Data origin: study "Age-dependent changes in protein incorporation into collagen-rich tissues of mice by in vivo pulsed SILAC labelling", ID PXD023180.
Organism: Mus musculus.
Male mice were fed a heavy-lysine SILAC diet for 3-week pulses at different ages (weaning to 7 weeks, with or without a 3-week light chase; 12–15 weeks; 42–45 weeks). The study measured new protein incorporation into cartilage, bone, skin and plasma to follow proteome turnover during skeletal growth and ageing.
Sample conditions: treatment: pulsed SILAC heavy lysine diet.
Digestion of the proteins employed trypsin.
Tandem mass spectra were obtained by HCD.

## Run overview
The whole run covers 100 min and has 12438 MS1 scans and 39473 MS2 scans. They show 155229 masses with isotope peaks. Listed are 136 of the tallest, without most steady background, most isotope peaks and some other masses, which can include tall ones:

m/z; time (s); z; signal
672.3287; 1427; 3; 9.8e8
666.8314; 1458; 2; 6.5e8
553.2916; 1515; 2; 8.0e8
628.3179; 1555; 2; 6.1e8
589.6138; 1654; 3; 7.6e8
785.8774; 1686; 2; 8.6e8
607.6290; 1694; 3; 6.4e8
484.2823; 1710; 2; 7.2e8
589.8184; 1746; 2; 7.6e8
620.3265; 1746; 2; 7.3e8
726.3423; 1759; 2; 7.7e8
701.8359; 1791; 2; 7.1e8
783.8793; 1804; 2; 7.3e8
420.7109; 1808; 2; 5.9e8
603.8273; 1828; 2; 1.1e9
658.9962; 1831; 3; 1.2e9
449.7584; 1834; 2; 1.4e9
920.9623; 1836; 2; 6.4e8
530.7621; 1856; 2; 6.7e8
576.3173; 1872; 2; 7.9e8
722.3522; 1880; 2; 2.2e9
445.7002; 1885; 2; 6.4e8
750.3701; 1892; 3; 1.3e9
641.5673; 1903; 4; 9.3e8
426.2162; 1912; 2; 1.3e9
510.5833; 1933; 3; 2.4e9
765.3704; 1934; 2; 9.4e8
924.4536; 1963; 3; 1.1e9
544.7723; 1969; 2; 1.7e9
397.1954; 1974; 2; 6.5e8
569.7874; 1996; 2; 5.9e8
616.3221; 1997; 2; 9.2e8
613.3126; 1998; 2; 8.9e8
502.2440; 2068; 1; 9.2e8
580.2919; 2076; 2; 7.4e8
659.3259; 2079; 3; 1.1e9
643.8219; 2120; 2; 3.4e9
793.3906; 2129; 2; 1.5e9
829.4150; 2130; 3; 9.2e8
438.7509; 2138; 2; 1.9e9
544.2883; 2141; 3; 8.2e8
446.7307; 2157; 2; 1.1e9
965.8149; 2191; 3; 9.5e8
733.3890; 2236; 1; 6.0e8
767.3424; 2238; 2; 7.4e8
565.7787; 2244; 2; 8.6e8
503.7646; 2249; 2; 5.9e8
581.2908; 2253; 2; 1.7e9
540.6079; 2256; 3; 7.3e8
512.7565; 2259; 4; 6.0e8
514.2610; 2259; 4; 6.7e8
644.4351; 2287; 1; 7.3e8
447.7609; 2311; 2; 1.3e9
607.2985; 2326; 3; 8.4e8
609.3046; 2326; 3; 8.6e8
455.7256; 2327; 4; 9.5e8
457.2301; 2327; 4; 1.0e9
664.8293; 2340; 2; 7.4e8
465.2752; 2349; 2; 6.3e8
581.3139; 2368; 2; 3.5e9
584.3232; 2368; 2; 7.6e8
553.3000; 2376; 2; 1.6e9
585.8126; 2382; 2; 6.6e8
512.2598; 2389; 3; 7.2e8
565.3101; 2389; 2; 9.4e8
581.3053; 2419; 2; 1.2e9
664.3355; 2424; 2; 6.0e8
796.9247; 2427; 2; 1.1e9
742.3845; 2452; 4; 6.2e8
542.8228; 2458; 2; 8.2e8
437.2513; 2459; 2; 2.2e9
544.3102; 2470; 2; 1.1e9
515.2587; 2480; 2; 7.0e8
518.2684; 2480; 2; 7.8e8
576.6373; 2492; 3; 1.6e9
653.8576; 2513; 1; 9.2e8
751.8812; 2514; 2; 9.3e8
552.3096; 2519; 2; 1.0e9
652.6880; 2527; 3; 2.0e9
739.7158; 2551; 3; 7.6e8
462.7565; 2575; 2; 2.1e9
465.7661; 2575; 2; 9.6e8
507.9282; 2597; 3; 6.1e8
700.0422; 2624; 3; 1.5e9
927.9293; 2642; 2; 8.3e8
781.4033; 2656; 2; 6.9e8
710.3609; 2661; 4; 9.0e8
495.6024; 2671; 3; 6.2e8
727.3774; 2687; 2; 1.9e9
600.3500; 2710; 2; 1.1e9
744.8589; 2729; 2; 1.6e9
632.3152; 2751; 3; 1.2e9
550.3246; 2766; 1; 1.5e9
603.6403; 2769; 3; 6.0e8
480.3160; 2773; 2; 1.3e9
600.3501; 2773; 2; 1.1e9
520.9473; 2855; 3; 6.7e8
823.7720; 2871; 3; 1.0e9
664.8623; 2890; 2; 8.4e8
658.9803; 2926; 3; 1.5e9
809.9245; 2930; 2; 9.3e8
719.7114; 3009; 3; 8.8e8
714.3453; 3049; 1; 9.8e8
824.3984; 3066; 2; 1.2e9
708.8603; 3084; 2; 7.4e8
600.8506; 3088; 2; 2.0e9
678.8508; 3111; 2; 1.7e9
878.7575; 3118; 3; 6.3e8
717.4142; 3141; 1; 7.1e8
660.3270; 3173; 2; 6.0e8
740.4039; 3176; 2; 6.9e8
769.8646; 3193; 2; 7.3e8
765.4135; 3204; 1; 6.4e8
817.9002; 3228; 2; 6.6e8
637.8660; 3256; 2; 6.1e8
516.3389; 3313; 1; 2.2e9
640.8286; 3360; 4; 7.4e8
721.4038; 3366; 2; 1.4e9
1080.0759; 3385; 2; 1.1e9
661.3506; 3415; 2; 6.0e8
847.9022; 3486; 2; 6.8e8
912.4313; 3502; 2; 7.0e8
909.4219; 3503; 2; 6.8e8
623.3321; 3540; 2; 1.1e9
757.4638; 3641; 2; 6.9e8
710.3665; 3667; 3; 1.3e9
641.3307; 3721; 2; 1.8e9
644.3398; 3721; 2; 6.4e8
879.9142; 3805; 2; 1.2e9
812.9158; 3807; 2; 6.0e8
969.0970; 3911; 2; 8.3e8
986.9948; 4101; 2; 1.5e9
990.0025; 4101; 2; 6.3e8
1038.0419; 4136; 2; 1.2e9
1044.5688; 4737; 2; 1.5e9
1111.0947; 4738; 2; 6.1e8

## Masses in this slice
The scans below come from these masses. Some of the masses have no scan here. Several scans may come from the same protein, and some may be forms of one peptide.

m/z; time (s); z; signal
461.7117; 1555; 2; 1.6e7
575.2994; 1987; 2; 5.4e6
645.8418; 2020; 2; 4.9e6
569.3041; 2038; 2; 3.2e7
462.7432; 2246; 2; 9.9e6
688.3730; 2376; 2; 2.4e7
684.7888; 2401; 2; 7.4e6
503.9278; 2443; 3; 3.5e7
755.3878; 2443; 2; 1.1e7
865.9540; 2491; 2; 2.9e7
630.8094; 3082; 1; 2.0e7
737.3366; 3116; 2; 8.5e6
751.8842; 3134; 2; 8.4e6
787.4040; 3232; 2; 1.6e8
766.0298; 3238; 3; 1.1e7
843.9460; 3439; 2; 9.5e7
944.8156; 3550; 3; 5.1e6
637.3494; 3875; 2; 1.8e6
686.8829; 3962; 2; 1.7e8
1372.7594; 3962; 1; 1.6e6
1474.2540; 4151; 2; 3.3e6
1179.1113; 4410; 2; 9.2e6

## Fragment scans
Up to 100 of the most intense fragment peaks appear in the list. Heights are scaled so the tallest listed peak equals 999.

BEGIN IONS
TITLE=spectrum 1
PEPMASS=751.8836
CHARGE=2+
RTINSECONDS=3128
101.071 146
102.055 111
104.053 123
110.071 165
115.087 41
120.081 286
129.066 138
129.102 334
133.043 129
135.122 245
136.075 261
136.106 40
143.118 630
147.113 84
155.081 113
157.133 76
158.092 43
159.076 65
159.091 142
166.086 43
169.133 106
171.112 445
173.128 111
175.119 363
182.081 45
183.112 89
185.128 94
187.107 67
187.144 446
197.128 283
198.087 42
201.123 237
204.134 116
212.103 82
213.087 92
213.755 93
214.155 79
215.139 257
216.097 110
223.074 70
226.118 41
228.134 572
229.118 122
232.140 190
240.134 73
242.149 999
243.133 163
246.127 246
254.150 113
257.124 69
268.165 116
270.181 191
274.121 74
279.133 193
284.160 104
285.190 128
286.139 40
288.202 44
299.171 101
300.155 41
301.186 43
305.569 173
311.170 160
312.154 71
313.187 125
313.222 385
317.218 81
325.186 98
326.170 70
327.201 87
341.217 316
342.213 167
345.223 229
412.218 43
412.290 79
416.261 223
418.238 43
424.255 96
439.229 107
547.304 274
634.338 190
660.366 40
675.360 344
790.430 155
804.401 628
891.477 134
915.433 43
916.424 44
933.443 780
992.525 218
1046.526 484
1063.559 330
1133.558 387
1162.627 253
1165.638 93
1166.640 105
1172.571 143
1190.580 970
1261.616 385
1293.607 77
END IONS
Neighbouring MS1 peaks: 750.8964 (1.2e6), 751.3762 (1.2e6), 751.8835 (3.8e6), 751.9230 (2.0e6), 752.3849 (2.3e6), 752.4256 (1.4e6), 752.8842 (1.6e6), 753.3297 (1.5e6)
Putative peptide: AGLAGSLEEQMAGLR - 99%
Labelled peaks:
242.149 b3
1190.580 y11
933.443 y8
804.401 y7
1046.526 y9
1133.558 y10
1261.616 y12
175.119 y1
675.360 y6
547.304 y5
345.223 y3
416.261 y4
101.071 a2
1172.571 y11-18
129.066 b2
285.190 a4
313.187 b4
104.053 immonium M
102.055 immonium E
216.097 int AGS
439.229 b6-18
299.171 int GLAG
214.155 a3
916.424 y8-17
288.202 y2
915.433 y8-18
158.092 y1-17
198.087 int AGS-18

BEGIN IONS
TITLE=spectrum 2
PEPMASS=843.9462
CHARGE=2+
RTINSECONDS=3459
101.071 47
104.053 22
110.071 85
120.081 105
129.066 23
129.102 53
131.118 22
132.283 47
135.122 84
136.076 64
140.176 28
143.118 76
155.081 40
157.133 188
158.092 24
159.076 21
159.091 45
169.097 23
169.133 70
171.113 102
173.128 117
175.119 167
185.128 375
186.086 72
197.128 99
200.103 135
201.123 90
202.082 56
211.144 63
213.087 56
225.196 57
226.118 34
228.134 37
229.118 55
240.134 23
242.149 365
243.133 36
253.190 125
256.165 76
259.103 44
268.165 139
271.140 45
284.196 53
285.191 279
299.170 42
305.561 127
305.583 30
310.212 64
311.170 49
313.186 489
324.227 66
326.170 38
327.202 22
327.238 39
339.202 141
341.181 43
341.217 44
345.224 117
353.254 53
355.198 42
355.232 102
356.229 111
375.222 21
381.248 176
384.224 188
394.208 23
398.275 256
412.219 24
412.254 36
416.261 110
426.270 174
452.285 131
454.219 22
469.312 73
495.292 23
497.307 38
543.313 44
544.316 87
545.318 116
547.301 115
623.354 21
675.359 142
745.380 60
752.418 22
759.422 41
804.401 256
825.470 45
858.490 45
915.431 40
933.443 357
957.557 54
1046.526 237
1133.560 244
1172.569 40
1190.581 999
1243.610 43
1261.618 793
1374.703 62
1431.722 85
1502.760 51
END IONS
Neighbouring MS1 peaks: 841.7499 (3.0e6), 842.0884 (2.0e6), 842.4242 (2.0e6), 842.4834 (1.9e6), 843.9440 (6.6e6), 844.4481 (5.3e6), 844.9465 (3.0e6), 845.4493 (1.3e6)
Against scan 1, this peptide measures about 184.13 Da heavier. Shared peaks include scan 1's y5, y6, y7, y8, y9, y10, y11 and y12. Moved by the same mass: that scan's b2 to 313.186 (b4 here), b3 to 426.270 (b5 here), b4 to 497.307 (b6 here).
Putative peptide: LAAGLAGSLEEQMAGLR - 99%
Labelled peaks:
1190.581 y11
1261.618 y12
313.186 b4
185.128 b2
242.149 int AGL
933.443 y8
285.191 a4
804.401 y7
398.275 a5
1133.560 y10
1046.526 y9
157.133 a2
426.270 b5
175.119 y1
675.359 y6
200.103 int AAG
345.224 y3
173.128 int SL-28
547.301 y5
416.261 y4
171.113 int GL
201.123 int SL
1431.722 y14
256.165 b3
143.118 int GL-28
469.312 a6
1374.703 y13
1502.760 y15
101.071 immonium Q
1243.610 y12-18
299.170 int GLAG
915.431 y8-18
1172.569 y11-18
497.307 b6
243.133 int LE
158.092 y1-17
129.066 int AG
104.053 immonium M
623.354 b8-18

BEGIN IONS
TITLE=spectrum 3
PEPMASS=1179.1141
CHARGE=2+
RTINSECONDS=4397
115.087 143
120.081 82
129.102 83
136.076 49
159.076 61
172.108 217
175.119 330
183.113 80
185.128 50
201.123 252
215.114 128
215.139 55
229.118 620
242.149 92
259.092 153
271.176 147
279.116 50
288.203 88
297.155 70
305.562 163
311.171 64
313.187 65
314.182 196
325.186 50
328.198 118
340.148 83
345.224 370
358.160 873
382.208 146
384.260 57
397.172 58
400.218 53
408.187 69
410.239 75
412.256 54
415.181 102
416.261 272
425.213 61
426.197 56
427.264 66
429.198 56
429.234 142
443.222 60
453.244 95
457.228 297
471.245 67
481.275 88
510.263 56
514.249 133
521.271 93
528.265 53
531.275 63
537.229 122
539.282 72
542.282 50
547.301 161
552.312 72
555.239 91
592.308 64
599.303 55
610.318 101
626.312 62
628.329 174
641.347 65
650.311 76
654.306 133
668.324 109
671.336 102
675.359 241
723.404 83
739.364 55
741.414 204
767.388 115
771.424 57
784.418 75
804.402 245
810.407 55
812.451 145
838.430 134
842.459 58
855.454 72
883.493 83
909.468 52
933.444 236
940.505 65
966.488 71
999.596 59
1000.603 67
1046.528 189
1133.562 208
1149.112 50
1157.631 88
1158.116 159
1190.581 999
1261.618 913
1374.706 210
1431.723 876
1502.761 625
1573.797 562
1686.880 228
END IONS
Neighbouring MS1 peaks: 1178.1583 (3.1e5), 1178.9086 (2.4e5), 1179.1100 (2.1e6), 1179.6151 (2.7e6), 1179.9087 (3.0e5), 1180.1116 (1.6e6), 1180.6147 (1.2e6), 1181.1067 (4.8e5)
Against scan 2, the neutral mass is about 670.34 Da heavier. The peaks in common include that scan's y8, y9, y10, y11, y12, y13, y14 and y15. Moved by the same mass: that scan's b2 to 855.454 (b8 here).
Putative peptide: VEEVGR[Deamidated]LAAGLAGSLEEQMAGLR - 90%
Labelled peaks:
1190.581 y11
1261.618 y12
1431.723 y14
358.160 b3
1502.761 y15
229.118 b2
1573.797 y16
345.224 y3
175.119 y1
457.228 b4
416.261 y4
201.123 a2
804.402 y7
675.359 y6
933.444 y8
1686.880 y17
1374.706 y13
1133.562 y10
314.182 int VGR[Deamidated]
1046.528 y9
547.301 y5
259.092 int EE
271.176 y2-17
429.234 a4
838.430 b8-17
654.306 b6-17
514.249 b5
215.114 int GR[Deamidated]
328.198 y3-17
767.388 b7-17
671.336 b6
415.181 int EEVG
242.149 int AGL
288.203 y2
340.148 b3-18
784.418 b7
855.454 b8
966.488 b10-17
427.264 int VGR[Deamidated]L
313.187 int LAAG
443.222 int EVGR[Deamidated]
909.468 b9-17
185.128 int LA

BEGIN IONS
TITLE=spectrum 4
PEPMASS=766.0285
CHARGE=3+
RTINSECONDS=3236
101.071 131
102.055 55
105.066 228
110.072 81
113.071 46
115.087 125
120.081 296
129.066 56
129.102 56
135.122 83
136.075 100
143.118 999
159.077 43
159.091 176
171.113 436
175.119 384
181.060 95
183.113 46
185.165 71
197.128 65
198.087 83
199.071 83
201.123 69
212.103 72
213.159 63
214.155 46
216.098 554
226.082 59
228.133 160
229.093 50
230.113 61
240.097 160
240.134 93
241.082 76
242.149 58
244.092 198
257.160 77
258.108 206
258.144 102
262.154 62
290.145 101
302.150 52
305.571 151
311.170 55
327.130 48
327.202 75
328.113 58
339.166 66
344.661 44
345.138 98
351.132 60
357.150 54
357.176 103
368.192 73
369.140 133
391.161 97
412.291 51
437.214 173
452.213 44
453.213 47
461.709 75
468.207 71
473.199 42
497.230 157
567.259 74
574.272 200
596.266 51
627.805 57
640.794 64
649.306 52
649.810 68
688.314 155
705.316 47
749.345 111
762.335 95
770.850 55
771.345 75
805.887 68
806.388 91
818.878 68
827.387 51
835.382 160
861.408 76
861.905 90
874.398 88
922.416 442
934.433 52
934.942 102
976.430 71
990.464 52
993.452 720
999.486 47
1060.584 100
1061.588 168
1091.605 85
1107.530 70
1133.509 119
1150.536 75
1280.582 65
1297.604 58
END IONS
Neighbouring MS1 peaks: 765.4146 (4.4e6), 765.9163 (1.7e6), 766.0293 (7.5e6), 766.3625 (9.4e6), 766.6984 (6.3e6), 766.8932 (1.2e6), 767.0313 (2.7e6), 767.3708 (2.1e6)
Putative peptide: GLSQEQLNEFR[Deamidated]ASFNHFDR - 90%
Labelled peaks:
143.118 a2
993.452 y8
216.098 int SQ
922.416 y7
171.113 b2
175.119 y1
120.081 immonium F
258.108 int QE
574.272 y4
244.092 int NE
437.214 y3
240.097 int QE-18
835.382 y6
228.133 int LN
497.230 y8^2+
688.314 y5
101.071 immonium Q
1133.509 y9-17
357.176 int LNE
258.144 b3
290.145 y2
345.138 int SQE
391.161 int NEF
762.335 y12-17^2+
240.134 b3-18
861.905 b15^2+
198.087 int SQ-18
110.072 immonium H
771.345 y12^2+ M+1
461.709 y7^2+
1150.536 y9
567.259 y9-17^2+
368.192 b4-18
976.430 y8-17
201.123 int LS
818.878 y13-17^2+
649.810 y10^2+ M+1
339.166 int LNE-18
1280.582 y10-17
640.794 y10-17^2+
230.113 int QE-28
226.082 int NE-18
1297.604 y10
242.149 int QL
102.055 immonium E
770.850 y12^2+
649.306 y10^2+
827.387 y13^2+
327.130 int SQE-18
705.316 y11-17^2+
183.113 int LS-18
214.155 int QL-28
344.661 y5^2+
159.077 int AS
473.199 int SQEQ

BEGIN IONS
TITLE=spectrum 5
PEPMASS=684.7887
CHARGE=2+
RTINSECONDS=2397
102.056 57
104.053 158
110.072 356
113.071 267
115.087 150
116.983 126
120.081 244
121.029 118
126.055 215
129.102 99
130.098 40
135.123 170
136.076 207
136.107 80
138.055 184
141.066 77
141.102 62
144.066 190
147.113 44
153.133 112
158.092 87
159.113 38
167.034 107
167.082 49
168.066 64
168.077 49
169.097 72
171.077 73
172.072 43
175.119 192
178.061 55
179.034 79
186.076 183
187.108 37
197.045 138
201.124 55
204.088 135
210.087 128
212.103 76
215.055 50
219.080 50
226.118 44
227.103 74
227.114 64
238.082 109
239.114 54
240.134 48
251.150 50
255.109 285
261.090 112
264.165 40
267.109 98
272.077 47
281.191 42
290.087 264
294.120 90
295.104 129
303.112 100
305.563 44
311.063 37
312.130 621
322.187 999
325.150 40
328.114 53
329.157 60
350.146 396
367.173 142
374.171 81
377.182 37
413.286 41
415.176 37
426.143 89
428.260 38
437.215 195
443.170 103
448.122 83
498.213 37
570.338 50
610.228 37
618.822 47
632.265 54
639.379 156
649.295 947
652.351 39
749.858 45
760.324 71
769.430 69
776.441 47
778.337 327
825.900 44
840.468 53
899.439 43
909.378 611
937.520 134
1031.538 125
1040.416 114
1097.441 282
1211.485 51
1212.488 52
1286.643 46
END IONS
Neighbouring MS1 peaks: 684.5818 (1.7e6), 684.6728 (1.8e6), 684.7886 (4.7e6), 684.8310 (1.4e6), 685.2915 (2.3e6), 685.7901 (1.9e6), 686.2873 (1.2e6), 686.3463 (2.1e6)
Putative peptide: R[Deamidated]NGMMEPDDFR - 99%
Labelled peaks:
322.187 y2
649.295 y5
312.130 b3-17
909.378 y7
778.337 y6
255.109 b2-17
1097.441 y9
120.081 immonium F
437.215 y3
175.119 y1
104.053 immonium M
1040.416 y8
261.090 int ME
443.170 b4-17
303.112 int NGM
158.092 y1-17
227.103 int EP
760.324 y6-18
329.157 b3
102.056 immonium E
632.265 y5-17
328.114 int PDD
1212.488 y10 M+1
1211.485 y10
172.072 int NG
325.150 y5^2+
130.098 a1

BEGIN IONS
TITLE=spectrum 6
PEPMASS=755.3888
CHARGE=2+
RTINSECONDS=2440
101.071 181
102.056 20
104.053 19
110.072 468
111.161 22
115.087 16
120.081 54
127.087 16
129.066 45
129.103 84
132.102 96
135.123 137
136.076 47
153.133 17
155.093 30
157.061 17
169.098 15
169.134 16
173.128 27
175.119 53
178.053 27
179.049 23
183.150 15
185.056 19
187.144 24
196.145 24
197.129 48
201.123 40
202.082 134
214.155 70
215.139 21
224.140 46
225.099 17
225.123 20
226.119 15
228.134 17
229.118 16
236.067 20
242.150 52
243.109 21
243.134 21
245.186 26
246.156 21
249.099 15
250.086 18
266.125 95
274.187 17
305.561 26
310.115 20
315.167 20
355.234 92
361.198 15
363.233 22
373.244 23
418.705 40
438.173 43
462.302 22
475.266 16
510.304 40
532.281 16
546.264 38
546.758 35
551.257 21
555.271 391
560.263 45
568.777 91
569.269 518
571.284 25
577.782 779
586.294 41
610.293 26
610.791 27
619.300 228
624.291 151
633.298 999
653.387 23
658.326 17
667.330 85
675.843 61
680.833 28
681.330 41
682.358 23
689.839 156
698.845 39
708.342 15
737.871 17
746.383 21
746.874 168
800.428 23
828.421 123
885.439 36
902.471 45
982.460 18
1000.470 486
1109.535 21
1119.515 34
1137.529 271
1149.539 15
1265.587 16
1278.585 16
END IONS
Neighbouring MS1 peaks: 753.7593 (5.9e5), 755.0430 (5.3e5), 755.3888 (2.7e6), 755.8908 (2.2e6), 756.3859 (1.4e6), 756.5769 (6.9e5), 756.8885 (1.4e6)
Putative peptide: SNIDRLEGDHQLL - 99%
Labelled peaks:
633.298 b11^2+
569.269 b10^2+
1000.470 b9
110.072 immonium H
1137.529 b10
101.071 immonium Q
746.874 precursor-17^2+
689.839 b12^2+
624.291 b11-18^2+
202.082 b2
828.421 b7
132.102 y1
266.125 int HQ
355.234 y3-18
214.155 int QL-28
242.150 int QL
560.263 b10-18^2+
438.173 int GDHQ
681.330 b12-17^2+
586.294 b5
510.304 y4
201.123 int ID-28
885.439 b8
1119.515 b10-18
680.833 b12-18^2+
245.186 y2
373.244 y3
682.358 y6
800.428 a7
746.383 precursor-18^2+
215.139 int LE-28
1109.535 a10
243.134 int LE
310.115 int GDH
225.123 int LE-18
102.056 immonium E
315.167 b3
185.056 b2-17
982.460 b9-18
228.134 int NI
532.281 y9-17^2+
229.118 int ID
1265.587 b11

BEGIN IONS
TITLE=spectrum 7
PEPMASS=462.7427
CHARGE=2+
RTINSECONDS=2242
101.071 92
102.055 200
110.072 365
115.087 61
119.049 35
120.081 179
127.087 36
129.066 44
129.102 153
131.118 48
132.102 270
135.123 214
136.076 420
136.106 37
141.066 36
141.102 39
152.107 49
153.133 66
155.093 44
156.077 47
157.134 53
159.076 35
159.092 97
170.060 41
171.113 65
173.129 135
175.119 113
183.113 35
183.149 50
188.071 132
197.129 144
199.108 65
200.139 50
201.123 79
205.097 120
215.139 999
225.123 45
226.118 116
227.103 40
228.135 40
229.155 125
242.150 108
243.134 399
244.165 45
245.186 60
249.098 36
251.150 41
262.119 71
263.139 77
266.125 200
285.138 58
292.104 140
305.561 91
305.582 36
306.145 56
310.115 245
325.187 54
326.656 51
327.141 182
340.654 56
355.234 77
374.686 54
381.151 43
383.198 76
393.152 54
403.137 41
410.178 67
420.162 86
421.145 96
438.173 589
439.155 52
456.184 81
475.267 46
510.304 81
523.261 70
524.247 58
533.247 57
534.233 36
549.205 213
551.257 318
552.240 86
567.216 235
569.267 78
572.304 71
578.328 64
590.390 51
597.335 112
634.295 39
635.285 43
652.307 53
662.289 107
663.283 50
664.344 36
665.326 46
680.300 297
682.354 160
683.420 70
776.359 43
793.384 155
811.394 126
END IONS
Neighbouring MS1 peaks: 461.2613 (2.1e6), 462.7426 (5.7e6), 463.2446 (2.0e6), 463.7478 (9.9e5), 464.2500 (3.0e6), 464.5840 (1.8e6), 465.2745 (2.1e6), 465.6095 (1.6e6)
Putative peptide: LEGDHQLI - 50% / LEGDHQLL - 50%
Labelled peaks under the best match:
215.139 a2
438.173 int GDHQ
243.134 b2
110.072 immonium H
680.300 b6
132.102 y1
310.115 int GDH
102.055 immonium E
682.354 y6
793.384 b7
811.394 y7
662.289 b6-18
101.071 immonium Q
552.240 b5
510.304 y4
355.234 y3-18
245.186 y2
524.247 a5
340.654 b6^2+
652.307 a6
439.155 int EGDH
665.326 y6-17
225.123 b2-18
776.359 b7-17
381.151 int DHQ
534.233 b5-18
664.344 y6-18

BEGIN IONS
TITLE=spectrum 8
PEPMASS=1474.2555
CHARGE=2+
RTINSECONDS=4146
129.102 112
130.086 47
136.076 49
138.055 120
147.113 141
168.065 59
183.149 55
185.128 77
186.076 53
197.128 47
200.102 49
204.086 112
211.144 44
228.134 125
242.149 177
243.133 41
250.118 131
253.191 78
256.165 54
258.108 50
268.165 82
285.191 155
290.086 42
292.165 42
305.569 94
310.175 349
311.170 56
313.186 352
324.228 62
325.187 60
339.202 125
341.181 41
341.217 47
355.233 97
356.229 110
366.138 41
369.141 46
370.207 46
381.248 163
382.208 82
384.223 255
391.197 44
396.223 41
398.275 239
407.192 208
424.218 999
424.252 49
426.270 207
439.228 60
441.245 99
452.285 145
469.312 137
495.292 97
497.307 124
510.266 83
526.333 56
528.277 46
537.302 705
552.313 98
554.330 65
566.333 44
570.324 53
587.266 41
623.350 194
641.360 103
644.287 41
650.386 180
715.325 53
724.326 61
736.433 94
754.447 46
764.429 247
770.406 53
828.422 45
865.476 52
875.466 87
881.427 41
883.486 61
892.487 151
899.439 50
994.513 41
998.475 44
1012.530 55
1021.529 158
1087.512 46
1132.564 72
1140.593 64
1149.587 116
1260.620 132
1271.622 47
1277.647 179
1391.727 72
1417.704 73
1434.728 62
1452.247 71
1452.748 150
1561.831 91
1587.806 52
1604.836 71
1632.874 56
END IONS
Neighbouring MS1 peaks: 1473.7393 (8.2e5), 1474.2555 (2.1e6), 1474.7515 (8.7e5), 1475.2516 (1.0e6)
Putative peptide: LAAGLAGSLEEQMAGLRQ[Deamidated]QEQNIINYK via the M+1 peak - 70% / LAAGLAGSLEEQMAGLRQQ[Deamidated]EQNIINYK via the M+1 peak - 15%
Labelled peaks under the best match:
424.218 y3
537.302 y4
313.186 b4
310.175 y2
764.429 y6
398.275 a5
407.192 y3-17
426.270 b5
623.350 b8-18
650.386 y5
242.149 int AGL
1021.529 y8
285.191 a4
892.487 y7
147.113 y1
469.312 a6
1260.620 y10-18
228.134 int NI
497.307 b6
1149.587 y9
129.102 y1-18
641.360 b8
736.433 b9-18
875.466 y7-17
185.128 b2
1417.704 y11-17
1132.564 y9-17
1604.836 y13
554.330 b7
1140.593 b12
1434.728 y11
883.486 b10
526.333 a7
1012.530 b11
256.165 b3
865.476 b10-18
1587.806 y13-17
258.108 int EQ
200.102 int AAG
136.076 immonium Y
341.217 int NII
1271.622 b13
130.086 y1-17
754.447 b9
391.197 int INY
292.165 y2-18
994.513 b11-18
243.133 int LE

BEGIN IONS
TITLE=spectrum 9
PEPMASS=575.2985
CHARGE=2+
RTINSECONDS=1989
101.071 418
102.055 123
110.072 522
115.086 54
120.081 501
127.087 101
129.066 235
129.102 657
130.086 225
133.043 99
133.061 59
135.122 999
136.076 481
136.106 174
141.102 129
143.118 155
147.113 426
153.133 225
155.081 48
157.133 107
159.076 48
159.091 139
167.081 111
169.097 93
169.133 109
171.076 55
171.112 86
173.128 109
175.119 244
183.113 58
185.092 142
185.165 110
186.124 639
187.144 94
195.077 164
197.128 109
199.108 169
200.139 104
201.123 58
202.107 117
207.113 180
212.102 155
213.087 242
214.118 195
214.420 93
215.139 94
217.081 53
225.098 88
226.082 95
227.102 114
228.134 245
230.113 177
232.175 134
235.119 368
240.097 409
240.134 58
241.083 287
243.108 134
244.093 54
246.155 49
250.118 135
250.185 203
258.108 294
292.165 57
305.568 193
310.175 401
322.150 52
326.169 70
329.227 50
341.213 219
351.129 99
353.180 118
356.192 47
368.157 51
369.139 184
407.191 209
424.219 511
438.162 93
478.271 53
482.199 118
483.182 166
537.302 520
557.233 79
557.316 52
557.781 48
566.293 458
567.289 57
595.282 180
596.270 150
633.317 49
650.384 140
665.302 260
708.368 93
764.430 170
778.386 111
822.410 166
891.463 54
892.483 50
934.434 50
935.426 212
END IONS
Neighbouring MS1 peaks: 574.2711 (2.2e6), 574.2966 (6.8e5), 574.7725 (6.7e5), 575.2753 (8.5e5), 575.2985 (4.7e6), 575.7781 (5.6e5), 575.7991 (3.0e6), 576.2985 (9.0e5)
Putative peptide: QEQNIINYK - 99%
Labelled peaks:
129.102 y1-18
537.302 y4
424.219 y3
136.076 immonium Y
566.293 precursor-18^2+
147.113 y1
101.071 a1
240.097 b2-18
310.175 y2
258.108 b2
241.083 b2-17
130.086 y1-17
407.191 y3-17
369.139 b3-17
595.282 b5-18
230.113 a2
764.430 y6
822.410 b7-18
483.182 b4-17
596.270 b5-17
650.384 y5
102.055 immonium E
482.199 b4-18
708.368 b6-18
292.165 y2-18
368.157 b3-18
892.483 y7
356.192 int QNI

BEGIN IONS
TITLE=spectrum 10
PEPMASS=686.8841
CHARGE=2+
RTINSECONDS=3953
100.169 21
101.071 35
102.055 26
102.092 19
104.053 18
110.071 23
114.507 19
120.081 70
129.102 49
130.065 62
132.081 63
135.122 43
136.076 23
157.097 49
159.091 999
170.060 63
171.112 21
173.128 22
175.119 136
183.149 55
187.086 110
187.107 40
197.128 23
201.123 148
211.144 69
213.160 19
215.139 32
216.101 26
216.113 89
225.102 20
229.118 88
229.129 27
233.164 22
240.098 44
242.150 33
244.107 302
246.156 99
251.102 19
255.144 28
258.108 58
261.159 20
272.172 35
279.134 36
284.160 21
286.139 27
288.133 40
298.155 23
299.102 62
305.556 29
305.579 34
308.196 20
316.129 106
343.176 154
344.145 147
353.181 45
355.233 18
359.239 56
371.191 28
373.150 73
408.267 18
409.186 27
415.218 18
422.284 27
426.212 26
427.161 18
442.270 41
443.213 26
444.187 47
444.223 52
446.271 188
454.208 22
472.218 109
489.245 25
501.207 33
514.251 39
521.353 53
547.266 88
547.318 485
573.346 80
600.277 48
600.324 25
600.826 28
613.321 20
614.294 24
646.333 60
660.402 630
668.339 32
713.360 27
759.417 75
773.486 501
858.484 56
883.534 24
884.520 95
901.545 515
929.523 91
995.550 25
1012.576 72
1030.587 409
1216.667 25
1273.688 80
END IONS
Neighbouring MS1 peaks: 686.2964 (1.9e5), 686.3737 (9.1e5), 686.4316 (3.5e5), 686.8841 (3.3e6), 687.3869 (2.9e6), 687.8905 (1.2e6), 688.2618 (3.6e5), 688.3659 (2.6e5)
Putative peptide: VGWEQLLTSIAR - 99%
Labelled peaks:
159.091 immonium W
660.402 y6
901.545 y8
773.486 y7
547.318 y5
1030.587 y9
244.107 int GW
446.271 y4
343.176 b3
201.123 int SI
175.119 y1
472.218 b4
316.129 int WE
246.156 y2
884.520 y8-17
216.113 int GW-28
1273.688 y11
373.150 int GWE
1012.576 y9-18
258.108 int EQ
359.239 y3
444.223 a4
129.102 a2
157.097 b2
600.277 b5
444.187 int WEQ
353.181 int EQL-18
240.098 int EQ-18
442.270 y8-18^2+
288.133 int WE-28
101.071 immonium Q
501.207 int GWEQ
242.150 int QL
215.139 int LT
600.826 y10-17^2+ M+1
371.191 int EQL
229.129 y2-17
713.360 b6
102.055 immonium E
1216.667 y10
600.324 y10-17^2+
883.534 y8-18
197.128 int LT-18
454.208 b4-18
173.128 int SI-28
355.233 int QLL
Apparently also in the isolation window: DLDVAVLVGSMPR, charge 2, m/z 686.37; its peaks: b2 229.118, y2 272.172, b3 344.145, b4 443.213, b5 514.251, y5 547.266, b6 613.321, y6 646.333, y7 759.417, y8 858.484, y9 929.523

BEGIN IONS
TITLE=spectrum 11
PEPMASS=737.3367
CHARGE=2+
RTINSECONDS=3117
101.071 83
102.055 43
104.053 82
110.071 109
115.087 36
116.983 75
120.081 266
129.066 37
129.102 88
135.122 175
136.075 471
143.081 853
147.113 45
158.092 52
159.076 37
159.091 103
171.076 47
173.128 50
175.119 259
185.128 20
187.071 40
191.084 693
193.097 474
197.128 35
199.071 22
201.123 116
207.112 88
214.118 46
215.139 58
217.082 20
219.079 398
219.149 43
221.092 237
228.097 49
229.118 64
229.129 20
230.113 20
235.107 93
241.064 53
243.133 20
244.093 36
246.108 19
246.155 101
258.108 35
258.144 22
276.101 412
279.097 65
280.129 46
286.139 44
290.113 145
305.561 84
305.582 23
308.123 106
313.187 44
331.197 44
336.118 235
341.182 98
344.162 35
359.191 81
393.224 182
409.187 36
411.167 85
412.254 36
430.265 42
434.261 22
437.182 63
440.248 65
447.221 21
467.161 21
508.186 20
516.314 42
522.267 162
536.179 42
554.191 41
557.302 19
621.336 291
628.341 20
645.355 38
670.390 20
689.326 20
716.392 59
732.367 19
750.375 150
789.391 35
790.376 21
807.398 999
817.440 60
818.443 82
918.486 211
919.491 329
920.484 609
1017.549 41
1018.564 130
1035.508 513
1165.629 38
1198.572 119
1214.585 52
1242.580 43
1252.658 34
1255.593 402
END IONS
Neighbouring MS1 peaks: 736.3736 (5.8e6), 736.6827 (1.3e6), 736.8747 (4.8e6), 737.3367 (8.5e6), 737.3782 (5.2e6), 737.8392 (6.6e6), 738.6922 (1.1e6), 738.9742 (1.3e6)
Putative peptide: SMGYDLGEVEFAR - 99%
Labelled peaks:
807.398 y7
191.084 a2
920.484 y8
1035.508 y9
193.097 int GY-28
136.075 immonium Y
276.101 b3
1255.593 y11
219.079 b2
621.336 y5
120.081 immonium F
175.119 y1
221.092 int GY
336.118 int GYD
393.224 y3
522.267 y4
750.375 y6
1198.572 y10
201.123 int DL-28
246.155 y2
104.053 immonium M
279.097 int YD
229.118 int DL
158.092 y1-17
286.139 int DLG
102.055 immonium E
536.179 b5-18
554.191 b5
187.071 int GE
159.076 int GE-28
789.391 y7-18
447.221 int VEFA
467.161 int MGYD
790.376 y7-17
229.129 y2-17
732.367 y6-18

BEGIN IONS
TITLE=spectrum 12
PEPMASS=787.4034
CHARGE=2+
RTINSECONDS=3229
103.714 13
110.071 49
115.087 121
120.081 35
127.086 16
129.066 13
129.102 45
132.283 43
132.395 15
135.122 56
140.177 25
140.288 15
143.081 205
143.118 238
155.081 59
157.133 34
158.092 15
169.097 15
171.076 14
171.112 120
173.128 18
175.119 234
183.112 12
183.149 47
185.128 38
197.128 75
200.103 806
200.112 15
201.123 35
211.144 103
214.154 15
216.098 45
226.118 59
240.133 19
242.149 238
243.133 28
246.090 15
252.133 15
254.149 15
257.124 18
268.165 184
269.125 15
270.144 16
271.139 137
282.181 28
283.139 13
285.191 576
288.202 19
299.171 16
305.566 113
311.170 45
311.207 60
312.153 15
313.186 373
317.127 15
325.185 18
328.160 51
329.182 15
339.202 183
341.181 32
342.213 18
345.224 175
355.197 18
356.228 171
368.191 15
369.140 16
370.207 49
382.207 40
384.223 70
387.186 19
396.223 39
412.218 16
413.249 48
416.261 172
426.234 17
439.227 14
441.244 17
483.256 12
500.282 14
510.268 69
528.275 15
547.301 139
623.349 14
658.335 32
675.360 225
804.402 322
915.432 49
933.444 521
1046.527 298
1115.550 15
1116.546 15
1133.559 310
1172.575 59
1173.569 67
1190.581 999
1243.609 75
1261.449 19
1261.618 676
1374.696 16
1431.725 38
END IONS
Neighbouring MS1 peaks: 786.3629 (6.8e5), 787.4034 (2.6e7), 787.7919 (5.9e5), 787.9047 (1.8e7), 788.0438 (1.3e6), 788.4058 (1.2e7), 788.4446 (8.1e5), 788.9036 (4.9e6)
Compared with scan 1, this peptide measures about 71.04 Da heavier. Recurring here: scan 1's y5, y6, y7, y8, y9, y10, y11 and y12. Shifted by that mass: that scan's b2 to 200.103 (b3 here), b3 to 313.186 (b4 here), b4 to 384.223 (b5 here).
Putative peptide: AAGLAGSLEEQMAGLR - 99%
Labelled peaks:
1190.581 y11
200.103 b3
1261.618 y12
285.191 a4
933.444 y8
313.186 b4
804.402 y7
1133.559 y10
1046.527 y9
242.149 int AGL
143.118 int GL-28
175.119 y1
675.360 y6
143.081 b2
345.224 y3
416.261 y4
356.228 a5
547.301 y5
115.087 a2
171.112 int GL
1243.609 y12-18
384.223 b5
510.268 b7-18
1173.569 y11-18 M+1
1172.575 y11-18
915.432 y8-18
413.249 a6
216.098 int AGS
1431.725 y14
185.128 int LA
201.123 int SL
157.133 int LA-28
658.335 y6-17
243.133 int LE
288.202 y2
387.186 int GSLE
173.128 int SL-28
441.244 b6
1374.696 y13
299.171 int GLAG
528.275 b7
158.092 y1-17
1116.546 y10-18 M+1
1115.550 y10-18
329.182 int LAGS
500.282 a7
623.349 b8-18
129.066 int AG
183.112 int SL-18

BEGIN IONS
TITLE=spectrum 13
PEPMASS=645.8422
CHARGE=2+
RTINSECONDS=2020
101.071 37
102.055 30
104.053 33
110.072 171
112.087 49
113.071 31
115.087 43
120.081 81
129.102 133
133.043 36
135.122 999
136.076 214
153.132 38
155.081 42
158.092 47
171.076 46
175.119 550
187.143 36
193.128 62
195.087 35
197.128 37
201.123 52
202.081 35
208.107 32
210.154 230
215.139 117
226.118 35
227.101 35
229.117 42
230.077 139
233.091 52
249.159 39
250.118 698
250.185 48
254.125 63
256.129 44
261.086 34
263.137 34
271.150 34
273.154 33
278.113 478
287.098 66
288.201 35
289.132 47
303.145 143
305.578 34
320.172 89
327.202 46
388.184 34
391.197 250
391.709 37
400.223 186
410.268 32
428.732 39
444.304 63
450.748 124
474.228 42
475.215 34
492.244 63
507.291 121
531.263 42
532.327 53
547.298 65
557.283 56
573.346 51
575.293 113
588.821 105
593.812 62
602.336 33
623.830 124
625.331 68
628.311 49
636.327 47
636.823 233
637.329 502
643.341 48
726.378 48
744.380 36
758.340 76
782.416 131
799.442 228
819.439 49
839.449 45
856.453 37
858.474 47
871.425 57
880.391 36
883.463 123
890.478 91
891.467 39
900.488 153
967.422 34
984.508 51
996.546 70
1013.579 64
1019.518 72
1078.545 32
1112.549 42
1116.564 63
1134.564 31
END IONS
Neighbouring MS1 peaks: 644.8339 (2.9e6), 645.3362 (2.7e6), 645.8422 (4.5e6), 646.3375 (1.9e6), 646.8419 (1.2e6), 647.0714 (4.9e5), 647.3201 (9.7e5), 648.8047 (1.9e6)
Putative peptide: NYITPEELRR - 99%
Labelled peaks:
250.118 a2
175.119 y1
637.329 precursor-17^2+
278.113 b2
391.197 b3
799.442 y6
136.076 immonium Y
400.223 y6^2+
900.488 y7
782.416 y6-17
450.748 y7^2+
883.463 y7-17
507.291 y8^2+
215.139 int IT
588.821 y9^2+
996.546 y8-17
625.331 int PEELR
1013.579 y8
444.304 y3
492.244 b4
1116.564 b9
573.346 y4
112.087 immonium R-17
158.092 y1-17
197.128 int IT-18
391.709 y6-17^2+
187.143 int IT-28
227.101 int PE
261.086 b2-17
475.215 b4-17
102.055 immonium E

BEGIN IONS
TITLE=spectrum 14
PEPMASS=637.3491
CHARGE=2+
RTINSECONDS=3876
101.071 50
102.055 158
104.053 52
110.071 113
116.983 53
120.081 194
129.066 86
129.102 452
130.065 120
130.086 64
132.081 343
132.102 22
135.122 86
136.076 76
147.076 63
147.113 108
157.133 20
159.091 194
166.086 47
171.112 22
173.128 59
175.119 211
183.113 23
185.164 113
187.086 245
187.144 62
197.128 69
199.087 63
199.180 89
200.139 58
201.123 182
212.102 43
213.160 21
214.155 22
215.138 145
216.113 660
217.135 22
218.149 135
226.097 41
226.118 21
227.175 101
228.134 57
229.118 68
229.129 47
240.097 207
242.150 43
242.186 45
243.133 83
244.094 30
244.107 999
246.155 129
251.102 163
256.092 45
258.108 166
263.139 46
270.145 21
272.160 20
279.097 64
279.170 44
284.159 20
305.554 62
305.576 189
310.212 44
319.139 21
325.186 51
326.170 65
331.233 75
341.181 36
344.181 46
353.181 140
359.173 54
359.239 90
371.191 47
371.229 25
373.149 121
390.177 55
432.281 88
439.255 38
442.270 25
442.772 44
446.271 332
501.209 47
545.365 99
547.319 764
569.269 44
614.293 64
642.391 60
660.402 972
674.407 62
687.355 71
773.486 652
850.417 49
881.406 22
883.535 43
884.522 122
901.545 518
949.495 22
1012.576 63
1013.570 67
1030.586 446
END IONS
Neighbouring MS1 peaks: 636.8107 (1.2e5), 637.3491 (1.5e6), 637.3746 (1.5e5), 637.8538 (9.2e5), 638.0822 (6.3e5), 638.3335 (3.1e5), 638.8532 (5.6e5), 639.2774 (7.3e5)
Compared with scan 10, this peptide measures about 99.07 Da lighter. Shared peaks include that scan's y2, y3, y4, y5, y6, y7, y8 and y9. Shifted by that mass: that scan's b3 to 244.107 (b2 here), b4 to 373.149 (b3 here), b5 to 501.209 (b4 here), b6 to 614.293 (b5 here).
Putative peptide: GWEQLLTSIAR - 99%
Labelled peaks:
244.107 b2
660.402 y6
547.319 y5
216.113 a2
773.486 y7
901.545 y8
1030.586 y9
446.271 y4
175.119 y1
240.097 int EQ-18
159.091 immonium W
201.123 int SI
258.108 int EQ
102.055 immonium E
215.138 int LT
353.181 int EQL-18
246.155 y2
884.522 y8-17
373.149 b3
227.175 int LL
359.239 y3
199.180 int LL-28
197.128 int LT-18
1013.570 y9-18 M+1
614.293 b5
1012.576 y9-18
187.144 int LT-28
642.391 y6-18
173.128 int SI-28
101.071 immonium Q
229.129 y2-17
371.191 int EQL
501.209 b4
883.535 y8-18
242.150 int QL
226.097 b2-18
442.270 y8-18^2+
183.113 int SI-18
214.155 int QL-28
272.160 int SIA

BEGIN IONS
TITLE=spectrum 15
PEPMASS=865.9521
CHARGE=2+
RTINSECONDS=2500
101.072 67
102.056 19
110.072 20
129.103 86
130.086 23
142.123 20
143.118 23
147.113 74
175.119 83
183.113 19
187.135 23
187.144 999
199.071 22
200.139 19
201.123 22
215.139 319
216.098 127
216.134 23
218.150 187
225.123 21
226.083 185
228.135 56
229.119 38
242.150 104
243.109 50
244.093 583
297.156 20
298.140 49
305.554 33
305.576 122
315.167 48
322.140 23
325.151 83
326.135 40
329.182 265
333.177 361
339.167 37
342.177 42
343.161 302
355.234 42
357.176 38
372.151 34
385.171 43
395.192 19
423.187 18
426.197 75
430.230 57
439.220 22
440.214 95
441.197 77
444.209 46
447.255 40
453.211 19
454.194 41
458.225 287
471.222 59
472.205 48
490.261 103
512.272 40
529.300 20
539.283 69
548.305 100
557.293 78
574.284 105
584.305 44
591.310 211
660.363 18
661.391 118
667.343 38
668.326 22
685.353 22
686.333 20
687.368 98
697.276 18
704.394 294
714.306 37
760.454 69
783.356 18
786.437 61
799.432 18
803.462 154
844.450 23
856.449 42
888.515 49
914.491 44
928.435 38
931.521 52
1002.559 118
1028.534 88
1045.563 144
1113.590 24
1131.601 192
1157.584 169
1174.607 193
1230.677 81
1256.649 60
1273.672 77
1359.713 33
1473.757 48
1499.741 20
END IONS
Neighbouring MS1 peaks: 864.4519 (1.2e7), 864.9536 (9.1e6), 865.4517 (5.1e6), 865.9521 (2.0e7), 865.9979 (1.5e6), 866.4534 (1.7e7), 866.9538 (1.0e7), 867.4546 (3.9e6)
Putative peptide: TINEVENQVLTR[Deamidated]DAK - 90%
Labelled peaks:
187.144 a2
244.093 int NE
333.177 y3
215.139 b2
343.161 int NEV
704.394 y6
458.225 b4
329.182 b3
591.310 y5
1174.607 y10
218.150 y2
226.083 int NE-18
1157.584 y10-17
803.462 y7
1045.563 y9
216.098 int NE-28
574.284 y5-17
490.261 y4
687.368 y6-17
440.214 b4-18
1028.534 y9-17
129.103 y1-18
325.151 int NEV-18
557.293 b5
441.197 b4-17
1273.672 y11
147.113 y1
539.283 b5-18
101.072 immonium Q
786.437 y7-17
1256.649 y11-17
471.222 int VENQ
430.230 a4
228.135 int IN
931.521 y8
243.109 int NQ
472.205 int NEVE
315.167 y3-18
914.491 y8-17
342.177 int NQV
229.119 int EV
928.435 b8
357.176 int INE
339.167 int INE-18
372.151 int ENQ
130.086 y1-17
668.326 b6-18
201.123 y2-17
686.333 b6
1499.741 y13-17
529.300 a5
102.056 immonium E
200.139 y2-18
783.356 b7-17

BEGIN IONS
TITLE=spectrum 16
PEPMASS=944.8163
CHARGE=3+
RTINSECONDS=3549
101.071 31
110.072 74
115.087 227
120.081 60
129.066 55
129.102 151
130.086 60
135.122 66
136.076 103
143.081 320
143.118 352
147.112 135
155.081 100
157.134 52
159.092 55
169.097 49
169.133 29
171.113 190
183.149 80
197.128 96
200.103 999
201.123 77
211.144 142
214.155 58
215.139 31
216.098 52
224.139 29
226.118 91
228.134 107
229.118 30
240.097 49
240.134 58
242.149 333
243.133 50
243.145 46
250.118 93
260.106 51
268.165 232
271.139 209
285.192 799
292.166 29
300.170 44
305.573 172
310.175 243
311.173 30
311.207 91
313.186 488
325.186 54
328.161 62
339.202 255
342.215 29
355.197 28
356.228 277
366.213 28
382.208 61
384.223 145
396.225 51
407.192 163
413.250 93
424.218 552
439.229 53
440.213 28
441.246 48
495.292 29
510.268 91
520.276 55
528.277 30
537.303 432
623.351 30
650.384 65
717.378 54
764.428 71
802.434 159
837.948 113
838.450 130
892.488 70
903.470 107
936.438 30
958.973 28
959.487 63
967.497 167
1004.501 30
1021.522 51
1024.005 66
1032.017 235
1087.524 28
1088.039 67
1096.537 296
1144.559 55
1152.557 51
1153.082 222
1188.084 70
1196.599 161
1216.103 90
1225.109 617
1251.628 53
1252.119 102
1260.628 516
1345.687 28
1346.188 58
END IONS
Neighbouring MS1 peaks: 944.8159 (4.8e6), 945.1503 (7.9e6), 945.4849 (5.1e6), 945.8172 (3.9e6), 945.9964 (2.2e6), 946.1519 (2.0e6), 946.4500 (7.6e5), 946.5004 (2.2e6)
Compared with scan 12, this peptide measures about 1258.63 Da heavier. Shared peaks include that scan's b2, b3, b4, b5, b6 and b7.
Putative peptide: AAGLAGSLEEQMAGLRQQEQNIINYK - 99%
Labelled peaks:
200.103 b3
285.192 a4
1225.109 y21^2+
424.218 y3
1260.628 y22^2+
313.186 b4
537.303 y4
143.118 int GL-28
242.149 int AGL
143.081 b2
1096.537 y18^2+
356.228 a5
310.175 y2
1032.017 y17^2+
115.087 a2
1153.082 y19^2+
171.113 int GL
967.497 y16^2+
407.192 y3-17
1196.599 y20^2+
802.434 y13^2+
129.102 y1-18
384.223 b5
147.112 y1
838.450 y14^2+ M+1
837.948 y14^2+
228.134 int NI
903.470 y15^2+
136.076 immonium Y
1252.119 y22-17^2+
413.250 a6
510.268 b7-18
1216.103 y21-18^2+
201.123 int SL
764.428 y6
892.488 y7
1188.084 y20-17^2+
650.384 y5
130.086 y1-17
1346.188 y24^2+ M+1
1144.559 y19-17^2+
520.276 y4-17
129.066 int AG
717.378 y11^2+
1251.628 y22-18^2+
216.098 int AGS
260.106 int QM
1021.522 y8
243.133 int LE
441.246 b6
101.071 immonium Q
215.139 int LE-28
528.277 b7
1004.501 y8-17
623.351 b8-18
292.166 y2-18
1345.687 y24^2+
366.213 b5-18

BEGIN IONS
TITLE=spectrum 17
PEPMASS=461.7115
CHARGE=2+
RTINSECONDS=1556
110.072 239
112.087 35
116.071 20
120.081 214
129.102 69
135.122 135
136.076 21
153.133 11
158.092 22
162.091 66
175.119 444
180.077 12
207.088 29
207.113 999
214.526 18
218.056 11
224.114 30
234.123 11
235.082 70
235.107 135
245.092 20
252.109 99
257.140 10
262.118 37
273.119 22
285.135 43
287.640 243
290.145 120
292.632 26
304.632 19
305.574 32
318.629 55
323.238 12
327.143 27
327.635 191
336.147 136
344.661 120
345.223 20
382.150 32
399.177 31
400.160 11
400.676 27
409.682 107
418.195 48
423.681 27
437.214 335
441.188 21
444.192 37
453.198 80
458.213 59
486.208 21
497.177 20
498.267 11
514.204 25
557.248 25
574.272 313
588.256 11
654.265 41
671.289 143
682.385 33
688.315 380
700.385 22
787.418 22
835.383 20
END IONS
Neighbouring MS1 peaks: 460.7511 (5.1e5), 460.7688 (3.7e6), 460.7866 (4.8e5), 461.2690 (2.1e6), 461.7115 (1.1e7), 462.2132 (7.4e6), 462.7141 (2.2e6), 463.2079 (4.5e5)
Relative to scan 4, the neutral mass is about 1373.66 Da lighter. Recurring here: that scan's y1, y2, y3, y4, y5, y5^2+ and y6.
Putative peptide: SFNHFDR - 99%
Labelled peaks:
207.113 a2
175.119 y1
688.315 y5
437.214 y3
574.272 y4
287.640 y4^2+
110.072 immonium H
120.081 immonium F
671.289 y5-17
336.147 y5-17^2+
235.107 b2
290.145 y2
344.661 y5^2+
409.682 y6-17^2+
252.109 int NH
453.198 precursor-17^2+
458.213 a4
418.195 y6^2+
285.135 int HF
262.118 int FN
112.087 immonium R-17
399.177 int FNH
224.114 int NH-28
557.248 y4-17
514.204 int NHFD
158.092 y1-17
273.119 y2-17
486.208 b4
835.383 y6
234.123 int FN-28
400.160 int HFD
257.140 int HF-28

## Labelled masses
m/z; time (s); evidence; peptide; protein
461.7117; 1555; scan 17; SFNHFDR; Actn3 (or a close relative)
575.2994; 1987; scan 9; QEQNIINYK; Actn3
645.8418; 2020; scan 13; NYITPEELRR; Actn3
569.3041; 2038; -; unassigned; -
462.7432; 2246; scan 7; LEGDHQLI (I or L uncertain); Actn3 (or a close relative)
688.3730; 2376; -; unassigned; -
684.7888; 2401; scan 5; R[Deamidated]NGMMEPDDFR; Actn3
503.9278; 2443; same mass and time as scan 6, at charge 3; SNIDRLEGDHQLL; Actn3
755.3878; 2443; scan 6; SNIDRLEGDHQLL; Actn3
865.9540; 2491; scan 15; TINEVENQVLTR[Deamidated]DAK; Actn3
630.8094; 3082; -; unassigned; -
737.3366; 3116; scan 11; SMGYDLGEVEFAR; Actn3
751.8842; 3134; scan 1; AGLAGSLEEQMAGLR; Actn3
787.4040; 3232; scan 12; AAGLAGSLEEQMAGLR; Actn3
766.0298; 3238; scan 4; GLSQEQLNEFR[Deamidated]ASFNHFDR; Actn3
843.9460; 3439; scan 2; LAAGLAGSLEEQMAGLR; Actn3
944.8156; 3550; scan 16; AAGLAGSLEEQMAGLRQQEQNIINYK; Actn3
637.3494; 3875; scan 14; GWEQLLTSIAR; Actn3
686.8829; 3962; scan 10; VGWEQLLTSIAR; Actn3
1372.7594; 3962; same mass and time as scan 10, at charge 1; VGWEQLLTSIAR; Actn3
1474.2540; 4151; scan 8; LAAGLAGSLEEQMAGLRQ[Deamidated]QEQNIINYK via the M+1 peak (uncertain); Actn3
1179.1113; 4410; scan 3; VEEVGR[Deamidated]LAAGLAGSLEEQMAGLR; Actn3

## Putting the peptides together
- Scans 1, 2, 3, 4, 5, 6, 7, 8, 9, 10, 11, 12, 13, 14, 15, 16 and 17: 17 peptides of Alpha-actinin-3 (Actn3, O88990). These scans cover residues 663-708, 728-773, 775-785, 790-802 and 849-858 of its 900 residues. 2 of the peptides could also come from a close relative.